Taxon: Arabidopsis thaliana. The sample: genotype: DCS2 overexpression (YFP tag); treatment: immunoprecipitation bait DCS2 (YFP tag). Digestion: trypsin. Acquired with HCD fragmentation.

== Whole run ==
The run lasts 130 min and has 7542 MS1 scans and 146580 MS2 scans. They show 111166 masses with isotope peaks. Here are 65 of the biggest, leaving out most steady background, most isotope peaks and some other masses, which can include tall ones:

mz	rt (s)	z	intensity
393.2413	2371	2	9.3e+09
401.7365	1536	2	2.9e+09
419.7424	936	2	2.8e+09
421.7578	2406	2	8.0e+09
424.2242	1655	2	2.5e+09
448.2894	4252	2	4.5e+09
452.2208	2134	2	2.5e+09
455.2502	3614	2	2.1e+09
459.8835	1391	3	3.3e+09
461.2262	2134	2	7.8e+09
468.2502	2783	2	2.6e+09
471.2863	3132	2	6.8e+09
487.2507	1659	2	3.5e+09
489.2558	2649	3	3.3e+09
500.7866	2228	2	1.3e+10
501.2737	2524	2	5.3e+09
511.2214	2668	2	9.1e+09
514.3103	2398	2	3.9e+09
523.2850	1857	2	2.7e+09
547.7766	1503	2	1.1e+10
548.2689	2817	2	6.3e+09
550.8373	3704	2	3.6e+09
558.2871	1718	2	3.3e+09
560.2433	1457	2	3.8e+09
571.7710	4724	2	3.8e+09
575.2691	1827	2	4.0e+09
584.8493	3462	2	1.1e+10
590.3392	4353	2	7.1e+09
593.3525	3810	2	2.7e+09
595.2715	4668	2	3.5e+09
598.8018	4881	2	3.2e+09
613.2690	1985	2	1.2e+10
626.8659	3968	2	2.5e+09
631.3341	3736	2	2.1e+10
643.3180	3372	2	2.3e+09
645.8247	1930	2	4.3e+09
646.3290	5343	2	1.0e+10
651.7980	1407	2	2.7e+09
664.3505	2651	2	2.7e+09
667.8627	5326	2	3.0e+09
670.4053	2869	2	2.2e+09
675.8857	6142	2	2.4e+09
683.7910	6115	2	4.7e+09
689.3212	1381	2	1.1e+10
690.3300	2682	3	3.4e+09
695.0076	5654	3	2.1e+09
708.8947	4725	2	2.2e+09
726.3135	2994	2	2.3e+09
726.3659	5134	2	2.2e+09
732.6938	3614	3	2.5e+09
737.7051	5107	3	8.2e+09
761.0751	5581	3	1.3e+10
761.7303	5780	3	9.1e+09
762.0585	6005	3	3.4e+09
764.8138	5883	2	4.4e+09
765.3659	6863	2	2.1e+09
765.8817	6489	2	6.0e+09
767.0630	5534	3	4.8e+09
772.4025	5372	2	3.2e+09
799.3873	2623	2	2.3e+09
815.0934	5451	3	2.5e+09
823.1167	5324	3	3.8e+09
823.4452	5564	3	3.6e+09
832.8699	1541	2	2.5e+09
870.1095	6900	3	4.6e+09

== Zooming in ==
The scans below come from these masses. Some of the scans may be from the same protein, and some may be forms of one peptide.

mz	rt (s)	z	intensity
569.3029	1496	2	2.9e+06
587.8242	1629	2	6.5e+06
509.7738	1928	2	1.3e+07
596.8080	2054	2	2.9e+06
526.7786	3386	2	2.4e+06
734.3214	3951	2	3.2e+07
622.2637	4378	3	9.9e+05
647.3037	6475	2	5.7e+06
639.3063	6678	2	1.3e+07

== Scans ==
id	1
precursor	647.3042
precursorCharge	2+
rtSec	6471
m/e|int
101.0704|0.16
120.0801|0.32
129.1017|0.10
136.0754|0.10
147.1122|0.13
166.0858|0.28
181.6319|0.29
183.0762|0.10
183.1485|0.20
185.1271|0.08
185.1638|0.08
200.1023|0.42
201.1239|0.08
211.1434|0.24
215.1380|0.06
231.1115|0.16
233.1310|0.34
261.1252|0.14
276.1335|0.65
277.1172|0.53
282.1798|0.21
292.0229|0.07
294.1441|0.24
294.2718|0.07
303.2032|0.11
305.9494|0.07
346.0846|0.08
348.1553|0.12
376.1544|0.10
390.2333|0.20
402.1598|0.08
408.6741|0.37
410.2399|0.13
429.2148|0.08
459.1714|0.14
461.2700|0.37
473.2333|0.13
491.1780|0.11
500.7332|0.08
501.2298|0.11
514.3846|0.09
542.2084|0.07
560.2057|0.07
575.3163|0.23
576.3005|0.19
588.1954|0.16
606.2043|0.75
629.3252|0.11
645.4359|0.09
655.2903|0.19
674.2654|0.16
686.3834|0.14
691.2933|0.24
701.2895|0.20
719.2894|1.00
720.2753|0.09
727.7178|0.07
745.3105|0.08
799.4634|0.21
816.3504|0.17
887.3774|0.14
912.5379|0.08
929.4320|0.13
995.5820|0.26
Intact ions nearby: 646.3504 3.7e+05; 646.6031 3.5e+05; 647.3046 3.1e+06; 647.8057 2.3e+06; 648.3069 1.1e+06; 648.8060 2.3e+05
Peptide candidates: {"M(ox)IDDDLPLAQF": "almost certain, 99%"}
From: Probable mitochondrial-processing peptidase subunit beta, mitochondrial (MPPbeta, Q42290)
Labelled peaks: b6 (719.2894); b5 (606.2043); y2-H2O (276.1335); y2-NH3 (277.1172); a2 (233.1310); imm. F (120.0801); y1 (166.0858); y2 (294.1441); a6 (691.2933); y5 (575.3163); internal-PLA (282.1798); b6-H2O (701.2895); b6-CH4SO (655.2903); b7 (816.3504); imm. Q (101.0704); b5-H2O (588.1954); b2 (261.1252); internal-IDDD (459.1714); internal-PLAQ (410.2399); b8 (929.4320); a3 (348.1553); b4 (491.1780); b3 (376.1544); internal-DDD (346.0846); b5-CH4SO (542.2084)

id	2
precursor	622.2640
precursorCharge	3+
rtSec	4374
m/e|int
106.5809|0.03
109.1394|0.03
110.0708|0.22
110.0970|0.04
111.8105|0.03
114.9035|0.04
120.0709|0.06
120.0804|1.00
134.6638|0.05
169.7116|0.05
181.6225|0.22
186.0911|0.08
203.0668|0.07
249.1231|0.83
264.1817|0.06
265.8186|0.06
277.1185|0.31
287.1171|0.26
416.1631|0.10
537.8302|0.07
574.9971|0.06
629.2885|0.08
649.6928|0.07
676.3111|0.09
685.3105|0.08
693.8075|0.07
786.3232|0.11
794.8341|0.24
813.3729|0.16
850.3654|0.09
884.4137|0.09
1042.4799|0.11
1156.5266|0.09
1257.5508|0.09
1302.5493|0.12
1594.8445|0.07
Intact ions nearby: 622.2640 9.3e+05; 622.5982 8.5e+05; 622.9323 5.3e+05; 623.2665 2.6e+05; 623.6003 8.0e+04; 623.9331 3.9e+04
Peptide candidates: {"FESDETNGTAHFLEHM": "almost certain, 99%"}
From: Probable mitochondrial-processing peptidase subunit beta, mitochondrial (MPPbeta, Q42290)
Labelled peaks: imm. F (120.0804); a2 (249.1231); b2 (277.1185); y2 (287.1171); y14++ (794.8341); imm. H (110.0708); y6 (813.3729); y14-NH3++ (786.3232); y9 (1042.4799); y3 (416.1631); y7 (884.4137); y11 (1257.5508); y15-H2O++ (850.3654); y5 (676.3111); y10 (1156.5266); y11++ (629.2885); y12++ (693.8075); internal-SD (203.0668)

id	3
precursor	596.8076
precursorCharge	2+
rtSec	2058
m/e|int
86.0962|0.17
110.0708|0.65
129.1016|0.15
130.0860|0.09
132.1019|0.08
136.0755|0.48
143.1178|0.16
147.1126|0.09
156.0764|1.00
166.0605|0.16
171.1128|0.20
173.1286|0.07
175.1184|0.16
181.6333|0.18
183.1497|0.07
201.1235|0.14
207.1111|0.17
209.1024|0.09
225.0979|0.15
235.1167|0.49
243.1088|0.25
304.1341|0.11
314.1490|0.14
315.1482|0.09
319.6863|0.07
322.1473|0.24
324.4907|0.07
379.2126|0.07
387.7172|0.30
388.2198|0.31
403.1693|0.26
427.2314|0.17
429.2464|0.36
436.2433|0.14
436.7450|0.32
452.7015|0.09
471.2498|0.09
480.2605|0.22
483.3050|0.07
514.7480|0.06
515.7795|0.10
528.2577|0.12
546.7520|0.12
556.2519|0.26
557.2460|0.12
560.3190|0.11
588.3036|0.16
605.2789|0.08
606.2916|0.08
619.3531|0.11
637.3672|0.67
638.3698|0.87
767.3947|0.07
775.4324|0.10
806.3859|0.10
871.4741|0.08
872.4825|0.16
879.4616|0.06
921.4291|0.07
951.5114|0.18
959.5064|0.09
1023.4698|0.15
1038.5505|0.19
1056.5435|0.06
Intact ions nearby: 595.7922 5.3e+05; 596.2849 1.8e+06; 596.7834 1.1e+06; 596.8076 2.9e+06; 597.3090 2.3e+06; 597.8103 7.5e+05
Peptide candidates: {"YASPHPILASH": "almost certain, 99%"}
From: Probable mitochondrial-processing peptidase subunit beta, mitochondrial (MPPbeta, Q42290)
Labelled peaks: y1 (156.0764); y6 (637.3672); imm. H (110.0708); imm. Y (136.0755); y7++ (387.7172); b5 (556.2519); y2 (243.1088); a2 (207.1111); imm. L/I (86.0962); y4 (427.2314); parent-NH3++ (588.3036); y2-H2O (225.0979); y3 (314.1490); y8++ (436.2433); a5 (528.2577); b3-H2O (304.1341); y6-H2O (619.3531); y8 (871.4741); b8 (879.4616)

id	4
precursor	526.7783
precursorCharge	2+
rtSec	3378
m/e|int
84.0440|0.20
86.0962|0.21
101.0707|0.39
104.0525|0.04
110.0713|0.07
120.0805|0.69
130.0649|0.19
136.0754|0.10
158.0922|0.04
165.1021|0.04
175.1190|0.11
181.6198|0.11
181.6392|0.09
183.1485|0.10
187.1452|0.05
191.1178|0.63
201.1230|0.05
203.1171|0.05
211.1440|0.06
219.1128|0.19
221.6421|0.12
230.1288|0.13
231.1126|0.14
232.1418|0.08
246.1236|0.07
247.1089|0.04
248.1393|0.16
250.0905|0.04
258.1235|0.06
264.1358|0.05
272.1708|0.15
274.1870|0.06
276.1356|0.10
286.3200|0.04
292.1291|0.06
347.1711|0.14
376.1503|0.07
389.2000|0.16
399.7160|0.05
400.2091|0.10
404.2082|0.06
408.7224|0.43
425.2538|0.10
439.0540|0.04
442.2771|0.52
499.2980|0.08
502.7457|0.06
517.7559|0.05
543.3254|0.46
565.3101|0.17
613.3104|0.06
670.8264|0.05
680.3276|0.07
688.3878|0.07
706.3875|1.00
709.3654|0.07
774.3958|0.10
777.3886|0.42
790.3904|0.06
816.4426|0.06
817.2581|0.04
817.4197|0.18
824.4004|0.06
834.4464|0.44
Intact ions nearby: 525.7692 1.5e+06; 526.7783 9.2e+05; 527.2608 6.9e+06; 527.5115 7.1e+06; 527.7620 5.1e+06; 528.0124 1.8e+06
Peptide candidates: {"AFQYTPLGR": "almost certain, 99%"}
From: Probable mitochondrial-processing peptidase subunit beta, mitochondrial (MPPbeta, Q42290)
Labelled peaks: y6 (706.3875); imm. F (120.0805); a2 (191.1178); y4 (442.2771); y5 (543.3254); y7 (834.4464); y7-H2O++ (408.7224); imm. Q (101.0707); imm. L/I (86.0962); imm. Q-NH3 (84.0440); b2 (219.1128); y7-NH3 (817.4197); internal-FQ-CO (248.1393); b3 (347.1711); y4++ (221.6421); y1 (175.1190); y4-NH3 (425.2538); internal-FQ (276.1356); imm. Y (136.0754); internal-PL-CO (183.1485); y2 (232.1418); internal-QY (292.1291); y7-H2O (816.4426); internal-PL (211.1440); internal-QY-CO (264.1358); y1-NH3 (158.0922)

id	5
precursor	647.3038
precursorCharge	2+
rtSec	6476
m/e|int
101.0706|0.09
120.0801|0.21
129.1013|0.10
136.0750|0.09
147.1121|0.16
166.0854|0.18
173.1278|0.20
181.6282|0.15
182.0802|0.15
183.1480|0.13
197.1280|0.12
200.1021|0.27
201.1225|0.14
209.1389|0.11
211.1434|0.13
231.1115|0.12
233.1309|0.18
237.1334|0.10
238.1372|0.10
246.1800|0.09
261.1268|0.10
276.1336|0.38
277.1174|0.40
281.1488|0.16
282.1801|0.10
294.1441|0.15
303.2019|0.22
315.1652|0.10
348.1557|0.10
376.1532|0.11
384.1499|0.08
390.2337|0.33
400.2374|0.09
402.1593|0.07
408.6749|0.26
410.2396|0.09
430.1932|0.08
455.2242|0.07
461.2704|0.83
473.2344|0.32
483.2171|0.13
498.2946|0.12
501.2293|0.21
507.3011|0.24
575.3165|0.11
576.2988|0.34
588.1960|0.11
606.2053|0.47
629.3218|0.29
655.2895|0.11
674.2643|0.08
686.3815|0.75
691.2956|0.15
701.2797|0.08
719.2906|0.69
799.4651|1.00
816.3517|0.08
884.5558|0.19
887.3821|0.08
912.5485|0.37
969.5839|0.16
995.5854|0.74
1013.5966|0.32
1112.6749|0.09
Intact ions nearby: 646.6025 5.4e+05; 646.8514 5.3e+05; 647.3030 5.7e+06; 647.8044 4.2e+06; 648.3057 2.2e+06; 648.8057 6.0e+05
The same precursor as scan 1 and at about the same time. Shared peaks include scan 1's b2, b3, b5, b6, b7, y1, y2 and y5.
Peptide candidates: {"M(ox)IDDDLPLAQF": "almost certain, 99%"}
From: Probable mitochondrial-processing peptidase subunit beta, mitochondrial (MPPbeta, Q42290)
Labelled peaks: b6 (719.2906); b5 (606.2053); y2-NH3 (277.1174); y2-H2O (276.1336); imm. F (120.0801); y1 (166.0854); a2 (233.1309); y2 (294.1441); a6 (691.2956); b2-CH4SO (197.1280); b6-CH4SO (655.2895); y5 (575.3165); b5-H2O (588.1960); b3 (376.1532); b2 (261.1268); internal-PLA (282.1801); a3 (348.1557); internal-PLAQ (410.2396); imm. Q (101.0706); b6-H2O (701.2797); b7 (816.3517)

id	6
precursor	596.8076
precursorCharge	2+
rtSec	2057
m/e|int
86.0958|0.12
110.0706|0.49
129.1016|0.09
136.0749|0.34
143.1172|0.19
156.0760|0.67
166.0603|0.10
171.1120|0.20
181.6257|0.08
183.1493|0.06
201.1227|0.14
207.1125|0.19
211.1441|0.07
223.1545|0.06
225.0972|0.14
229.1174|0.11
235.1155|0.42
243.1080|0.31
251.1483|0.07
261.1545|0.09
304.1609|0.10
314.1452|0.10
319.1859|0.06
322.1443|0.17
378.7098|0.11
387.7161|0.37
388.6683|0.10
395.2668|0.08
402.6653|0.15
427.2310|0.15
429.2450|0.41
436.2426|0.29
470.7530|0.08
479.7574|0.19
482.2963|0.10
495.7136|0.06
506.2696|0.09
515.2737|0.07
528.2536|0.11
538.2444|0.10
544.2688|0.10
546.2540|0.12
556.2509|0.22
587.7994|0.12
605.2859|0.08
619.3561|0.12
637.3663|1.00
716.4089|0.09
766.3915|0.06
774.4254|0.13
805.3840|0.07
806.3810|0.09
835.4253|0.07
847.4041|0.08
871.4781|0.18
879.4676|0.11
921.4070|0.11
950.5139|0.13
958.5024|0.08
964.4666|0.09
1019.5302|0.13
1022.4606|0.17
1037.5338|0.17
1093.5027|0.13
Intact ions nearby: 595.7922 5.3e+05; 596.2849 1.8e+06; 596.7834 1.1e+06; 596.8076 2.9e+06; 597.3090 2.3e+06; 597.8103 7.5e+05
The same precursor as scan 3 and at about the same time. Shared peaks include that scan's y1, y2, y3, y4, y6, y7++, y8 and y8++.
Peptide candidates: {"YASPHPILASH": "almost certain, 99%"}
From: Probable mitochondrial-processing peptidase subunit beta, mitochondrial (MPPbeta, Q42290)
Labelled peaks: y6 (637.3663); y1 (156.0760); imm. H (110.0706); y7++ (387.7161); imm. Y (136.0749); y2 (243.1080); y8++ (436.2426); b5 (556.2509); y9++ (479.7574); a2 (207.1125); y8 (871.4781); b10 (1037.5338); b3 (322.1443); y4 (427.2310); y2-H2O (225.0972); b9 (950.5139); y7 (774.4254); b10-H2O (1019.5302); imm. L/I (86.0958); y6-H2O (619.3561); parent-H2O++ (587.7994); a5 (528.2536); b8 (879.4676); y7-H2O++ (378.7098); y3 (314.1452); b5-H2O (538.2444); internal-PILAS (482.2963); y10-H2O++ (506.2696); y9 (958.5024); internal-PILA (395.2668); y9-H2O++ (470.7530); y10++ (515.2737); internal-PI (211.1441); b7 (766.3915); internal-PI-CO (183.1493); y6++ (319.1859)

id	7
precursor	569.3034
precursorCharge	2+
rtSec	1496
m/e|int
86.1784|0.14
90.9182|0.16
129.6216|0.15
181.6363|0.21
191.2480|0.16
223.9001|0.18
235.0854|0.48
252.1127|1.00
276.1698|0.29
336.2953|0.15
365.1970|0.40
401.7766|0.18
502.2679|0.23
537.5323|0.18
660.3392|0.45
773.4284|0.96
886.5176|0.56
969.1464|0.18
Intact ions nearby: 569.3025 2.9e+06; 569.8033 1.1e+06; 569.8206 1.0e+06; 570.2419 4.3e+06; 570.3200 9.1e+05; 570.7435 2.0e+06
Peptide candidates: {"NHILSAPETR": "almost certain, 99%"}
From: Probable mitochondrial-processing peptidase subunit beta, mitochondrial (MPPbeta, Q42290)
Labelled peaks: b2 (252.1127); y7 (773.4284); y8 (886.5176); b2-NH3 (235.0854); y6 (660.3392); b3 (365.1970); y2 (276.1698); y4 (502.2679)

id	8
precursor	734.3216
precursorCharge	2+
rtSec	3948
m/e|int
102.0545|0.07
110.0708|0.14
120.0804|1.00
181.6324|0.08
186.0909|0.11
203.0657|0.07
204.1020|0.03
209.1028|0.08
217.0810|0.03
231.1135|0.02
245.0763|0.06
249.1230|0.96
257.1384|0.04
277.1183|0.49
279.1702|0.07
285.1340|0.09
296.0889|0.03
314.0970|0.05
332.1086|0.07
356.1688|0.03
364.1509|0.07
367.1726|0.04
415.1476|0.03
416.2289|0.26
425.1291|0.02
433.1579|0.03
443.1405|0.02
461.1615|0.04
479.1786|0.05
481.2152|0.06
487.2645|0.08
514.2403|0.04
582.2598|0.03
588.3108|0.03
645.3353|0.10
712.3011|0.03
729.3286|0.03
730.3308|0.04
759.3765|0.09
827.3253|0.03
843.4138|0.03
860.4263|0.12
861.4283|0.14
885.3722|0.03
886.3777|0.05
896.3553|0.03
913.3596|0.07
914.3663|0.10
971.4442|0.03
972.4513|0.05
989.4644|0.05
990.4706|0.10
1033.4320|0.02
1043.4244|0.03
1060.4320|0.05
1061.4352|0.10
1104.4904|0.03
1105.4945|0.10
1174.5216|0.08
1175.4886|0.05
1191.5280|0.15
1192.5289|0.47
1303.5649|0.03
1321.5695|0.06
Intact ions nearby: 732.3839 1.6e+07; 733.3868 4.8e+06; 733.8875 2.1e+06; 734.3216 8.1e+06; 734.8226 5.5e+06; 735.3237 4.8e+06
Compared with scan 2, this peptide measures about 397.14 Da lighter. Recurring here: that scan's b2. Shifted by that mass: that scan's y5 to 279.1702 (y2 here), y6 to 416.2289 (y3 here), y7 to 487.2645 (y4 here), y9 to 645.3353 (y6 here), y10 to 759.3765 (y7 here).
Peptide candidates: {"FESDETNGTAHFL": "almost certain, 99%"}
From: Probable mitochondrial-processing peptidase subunit beta, mitochondrial (MPPbeta, Q42290)
Labelled peaks: imm. F (120.0804); a2 (249.1230); b2 (277.1183); y3 (416.2289); y11 (1191.5280); imm. H (110.0708); y8 (860.4263); y6 (645.3353); internal-HF (285.1340); y7 (759.3765); internal-AH (209.1028); y4 (487.2645); internal-SD (203.0657); internal-ESD (332.1086); imm. E (102.0545); y2 (279.1702); b3 (364.1509); internal-DE (245.0763); y9 (989.4644); b4 (479.1786); internal-ESD-H2O (314.0970); y9-NH3 (972.4513); internal-GTAH (367.1726); b4-H2O (461.1615); internal-HF-CO (257.1384); y10 (1104.4904); y5 (588.3108); internal-AHF (356.1688); internal-SDET (433.1579); internal-ES (217.0810)

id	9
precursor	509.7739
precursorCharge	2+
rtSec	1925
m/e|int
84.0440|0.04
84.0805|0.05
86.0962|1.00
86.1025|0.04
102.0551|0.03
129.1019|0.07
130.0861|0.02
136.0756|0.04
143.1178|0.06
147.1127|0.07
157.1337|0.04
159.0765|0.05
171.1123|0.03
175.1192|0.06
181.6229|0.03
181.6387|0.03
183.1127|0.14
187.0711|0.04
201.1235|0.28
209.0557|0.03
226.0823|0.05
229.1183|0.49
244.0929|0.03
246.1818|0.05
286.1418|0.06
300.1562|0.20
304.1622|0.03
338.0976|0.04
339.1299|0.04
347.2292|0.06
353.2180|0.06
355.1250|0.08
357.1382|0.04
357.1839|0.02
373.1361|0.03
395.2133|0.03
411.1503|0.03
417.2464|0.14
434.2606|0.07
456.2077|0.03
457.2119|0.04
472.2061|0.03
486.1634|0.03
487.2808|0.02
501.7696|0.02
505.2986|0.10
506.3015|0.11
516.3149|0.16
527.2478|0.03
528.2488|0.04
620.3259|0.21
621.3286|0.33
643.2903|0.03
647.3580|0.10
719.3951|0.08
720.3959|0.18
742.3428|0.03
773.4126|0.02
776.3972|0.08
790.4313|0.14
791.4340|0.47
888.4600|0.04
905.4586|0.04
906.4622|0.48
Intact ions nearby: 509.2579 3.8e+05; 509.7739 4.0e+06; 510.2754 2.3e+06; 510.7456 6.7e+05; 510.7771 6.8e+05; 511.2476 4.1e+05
Peptide candidates: {"IDAVDASTVK": "almost certain, 99%"}
From: Probable mitochondrial-processing peptidase subunit beta, mitochondrial (MPPbeta, Q42290)
Labelled peaks: imm. L/I (86.0962); b2 (229.1183); a2 (201.1235); y6 (620.3259); b3 (300.1562); y8 (790.4313); y5 (505.2986); y7 (719.3951); y1 (147.1127); y1-H2O (129.1019); y4 (434.2606); internal-DAV (286.1418); y3 (347.2292); internal-AV-CO (143.1178); y2 (246.1818); imm. K-NH3 (84.0805); internal-AS (159.0765); y9 (905.4586); internal-DA (187.0711); internal-AV (171.1123); y1-NH3 (130.0861)

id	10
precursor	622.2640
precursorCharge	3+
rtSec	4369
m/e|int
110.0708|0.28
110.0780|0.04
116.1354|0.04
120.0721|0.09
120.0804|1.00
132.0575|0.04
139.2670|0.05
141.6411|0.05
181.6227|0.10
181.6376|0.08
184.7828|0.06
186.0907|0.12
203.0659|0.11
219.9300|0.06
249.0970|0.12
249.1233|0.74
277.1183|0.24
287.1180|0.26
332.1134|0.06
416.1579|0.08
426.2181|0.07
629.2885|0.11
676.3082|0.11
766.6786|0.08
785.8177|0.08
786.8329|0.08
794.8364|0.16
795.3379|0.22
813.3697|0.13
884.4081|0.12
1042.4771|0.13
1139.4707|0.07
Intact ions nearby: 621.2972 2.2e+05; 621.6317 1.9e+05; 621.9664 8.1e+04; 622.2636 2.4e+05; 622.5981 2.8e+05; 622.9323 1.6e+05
Same precursor as scan 2 and at about the same time. The peaks in common include scan 2's y2, y3, y5, y6, y7, y9, y11++ and y14++.
Peptide candidates: {"FESDETNGTAHFLEHM": "almost certain, 99%"}
From: Probable mitochondrial-processing peptidase subunit beta, mitochondrial (MPPbeta, Q42290)
Labelled peaks: imm. F (120.0804); a2 (249.1233); imm. H (110.0708); y2 (287.1180); b2 (277.1183); y14++ isotope (795.3379); y14++ (794.8364); y9 (1042.4771); y6 (813.3697); y7 (884.4081); y5 (676.3082); internal-SD (203.0659); y11++ (629.2885); y3 (416.1579)

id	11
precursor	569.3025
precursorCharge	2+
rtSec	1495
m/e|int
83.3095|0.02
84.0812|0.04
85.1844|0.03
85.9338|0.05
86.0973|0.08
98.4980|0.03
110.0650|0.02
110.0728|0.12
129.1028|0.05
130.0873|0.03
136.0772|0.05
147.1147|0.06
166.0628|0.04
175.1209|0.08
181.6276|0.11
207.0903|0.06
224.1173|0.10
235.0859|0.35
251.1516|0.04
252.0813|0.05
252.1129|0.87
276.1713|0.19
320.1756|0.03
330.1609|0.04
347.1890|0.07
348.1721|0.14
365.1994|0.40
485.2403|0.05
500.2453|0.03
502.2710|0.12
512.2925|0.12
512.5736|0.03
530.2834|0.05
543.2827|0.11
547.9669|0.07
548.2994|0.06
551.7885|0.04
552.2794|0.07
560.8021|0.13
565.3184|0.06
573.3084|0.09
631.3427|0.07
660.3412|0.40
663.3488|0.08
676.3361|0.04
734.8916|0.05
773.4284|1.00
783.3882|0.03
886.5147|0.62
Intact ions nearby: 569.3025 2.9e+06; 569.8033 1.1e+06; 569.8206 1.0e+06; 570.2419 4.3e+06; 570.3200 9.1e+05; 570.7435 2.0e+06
Same precursor as scan 7 and at about the same time. Recurring here: scan 7's b2, b3, y2, y4, y6, y7 and y8.
Peptide candidates: {"NHILSAPETR": "almost certain, 99%"}
From: Probable mitochondrial-processing peptidase subunit beta, mitochondrial (MPPbeta, Q42290)
Labelled peaks: y7 (773.4284); b2 (252.1129); y8 (886.5147); y6 (660.3412); b3 (365.1994); b2-NH3 (235.0859); y2 (276.1713); b3-NH3 (348.1721); parent-NH3++ (560.8021); y4 (502.2710); y9++ (512.2925); imm. H (110.0728); a2 (224.1173); y5 (573.3084); y1 (175.1209); imm. L/I (86.0973); b3-H2O (347.1890); b5 (565.3184); y4-NH3 (485.2403)

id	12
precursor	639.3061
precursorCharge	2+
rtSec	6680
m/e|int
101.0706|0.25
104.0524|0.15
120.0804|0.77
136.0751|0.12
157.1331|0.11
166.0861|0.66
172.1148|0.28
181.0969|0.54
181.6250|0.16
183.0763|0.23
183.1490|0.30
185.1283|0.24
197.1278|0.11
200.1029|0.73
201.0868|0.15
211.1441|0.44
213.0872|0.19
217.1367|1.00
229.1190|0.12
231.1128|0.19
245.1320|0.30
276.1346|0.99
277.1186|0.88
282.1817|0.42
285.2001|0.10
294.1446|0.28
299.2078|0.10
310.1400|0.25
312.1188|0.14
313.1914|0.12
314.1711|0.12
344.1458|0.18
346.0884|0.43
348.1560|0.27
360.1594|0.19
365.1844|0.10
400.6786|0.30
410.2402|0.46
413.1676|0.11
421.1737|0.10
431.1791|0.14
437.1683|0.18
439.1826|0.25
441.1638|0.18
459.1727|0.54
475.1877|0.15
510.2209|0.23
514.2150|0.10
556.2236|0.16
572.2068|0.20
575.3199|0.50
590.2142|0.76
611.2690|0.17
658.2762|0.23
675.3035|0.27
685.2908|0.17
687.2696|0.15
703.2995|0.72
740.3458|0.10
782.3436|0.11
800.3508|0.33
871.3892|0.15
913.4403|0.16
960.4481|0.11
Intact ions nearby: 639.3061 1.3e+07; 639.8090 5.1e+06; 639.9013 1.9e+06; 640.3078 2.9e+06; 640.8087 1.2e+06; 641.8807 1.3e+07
Relative to scan 5, the neutral mass is about 16.00 Da lighter. Shared peaks include scan 5's y1, y2 and y5. Shifted by that mass: that scan's b2 to 245.1320, b3 to 360.1594, b5 to 590.2142, b6 to 703.2995, b7 to 800.3508.
Peptide candidates: {"MIDDDLPLAQF": "almost certain, 99%"}
From: Probable mitochondrial-processing peptidase subunit beta, mitochondrial (MPPbeta, Q42290)
Labelled peaks: a2 (217.1367); y2-H2O (276.1346); y2-NH3 (277.1186); imm. F (120.0804); b5 (590.2142); internal-AQ (200.1029); b6 (703.2995); y1 (166.0861); internal-IDDD (459.1727); y5 (575.3199); internal-PLAQ (410.2402); internal-LP (211.1441); internal-DDD (346.0884); internal-PLA (282.1817); b7 (800.3508); b2 (245.1320); internal-LP-CO (183.1490); y2 (294.1446); a6 (675.3035); y3-NH3 (348.1560); imm. Q (101.0706); internal-LA (185.1283); b5-H2O (572.2068); b3 (360.1594); internal-IDD (344.1458); b6-H2O (685.2908); b8 (913.4403); b4 (475.1877); imm. M (104.0524); internal-ID (229.1190); internal-LA-CO (157.1331); b7-H2O (782.3436); y3 (365.1844)

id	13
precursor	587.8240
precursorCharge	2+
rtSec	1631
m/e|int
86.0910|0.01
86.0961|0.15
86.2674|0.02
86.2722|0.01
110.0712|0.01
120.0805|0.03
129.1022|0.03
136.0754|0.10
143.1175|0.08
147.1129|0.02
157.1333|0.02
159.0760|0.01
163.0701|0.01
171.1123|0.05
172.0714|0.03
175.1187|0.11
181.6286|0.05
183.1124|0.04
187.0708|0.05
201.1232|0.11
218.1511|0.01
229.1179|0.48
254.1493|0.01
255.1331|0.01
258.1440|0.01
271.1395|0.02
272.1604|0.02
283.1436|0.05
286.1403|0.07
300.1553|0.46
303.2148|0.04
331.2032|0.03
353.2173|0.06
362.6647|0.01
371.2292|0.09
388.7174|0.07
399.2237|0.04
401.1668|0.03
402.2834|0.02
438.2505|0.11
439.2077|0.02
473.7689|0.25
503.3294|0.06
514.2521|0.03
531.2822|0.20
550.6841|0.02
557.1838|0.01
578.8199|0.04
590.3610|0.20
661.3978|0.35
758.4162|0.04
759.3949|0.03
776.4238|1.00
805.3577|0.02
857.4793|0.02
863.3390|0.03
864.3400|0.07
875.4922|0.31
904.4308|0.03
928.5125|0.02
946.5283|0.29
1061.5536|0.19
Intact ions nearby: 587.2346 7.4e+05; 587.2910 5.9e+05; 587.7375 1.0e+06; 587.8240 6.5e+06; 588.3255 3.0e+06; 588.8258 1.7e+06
Relative to scan 9, the neutral mass is about 156.10 Da heavier. Recurring here: scan 9's b2 and b3. Moved by the same mass: that scan's y1 to 303.2148 (y2 here), y2 to 402.2834 (y3 here), y3 to 503.3294 (y4 here), y4 to 590.3610 (y5 here), y5 to 661.3978 (y6 here).
Peptide candidates: {"IDAVDASTVKR": "almost certain, 99%"}
From: Probable mitochondrial-processing peptidase subunit beta, mitochondrial (MPPbeta, Q42290)
Labelled peaks: y7 (776.4238); b2 (229.1179); b3 (300.1553); y6 (661.3978); y8 (875.4922); y9 (946.5283); y9++ (473.7689); y5 (590.3610); y10++ (531.2822); y10 (1061.5536); imm. L/I (86.0961); a2 (201.1232); y8++ (438.2505); y1 (175.1187); a4 (371.2292); internal-AV-CO (143.1175); internal-DAV (286.1403); y7++ (388.7174); y4 (503.3294); internal-DA (187.0708); internal-AV (171.1123); y2 (303.2148); b4 (399.2237); parent-H2O++ (578.8199); y7-H2O (758.4162); y6++ (331.2032); y7-NH3 (759.3949); internal-DAVD (401.1668); b5 (514.2521); y3 (402.2834); y9-H2O (928.5125); y8-H2O (857.4793); a3 (272.1604); internal-AS (159.0760)

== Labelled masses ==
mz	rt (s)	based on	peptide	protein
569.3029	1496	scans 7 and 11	NHILSAPETR	MPPbeta
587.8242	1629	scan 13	IDAVDASTVKR	MPPbeta
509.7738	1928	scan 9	IDAVDASTVK	MPPbeta
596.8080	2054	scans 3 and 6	YASPHPILASH	MPPbeta
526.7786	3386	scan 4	AFQYTPLGR	MPPbeta
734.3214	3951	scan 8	FESDETNGTAHFL	MPPbeta
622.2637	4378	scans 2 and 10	FESDETNGTAHFLEHM	MPPbeta
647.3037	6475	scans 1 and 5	M(ox)IDDDLPLAQF	MPPbeta
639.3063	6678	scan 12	MIDDDLPLAQF	MPPbeta

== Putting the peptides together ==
- Scans 1, 2, 3, 4, 5, 6, 7, 8, 9, 10, 11, 12 and 13: 8 peptides of Probable mitochondrial-processing peptidase subunit beta, mitochondrial (MPPbeta, Q42290). These scans cover residues 78-98, 131-146, 241-249, 328-338 and 484-494 of its 531 residues.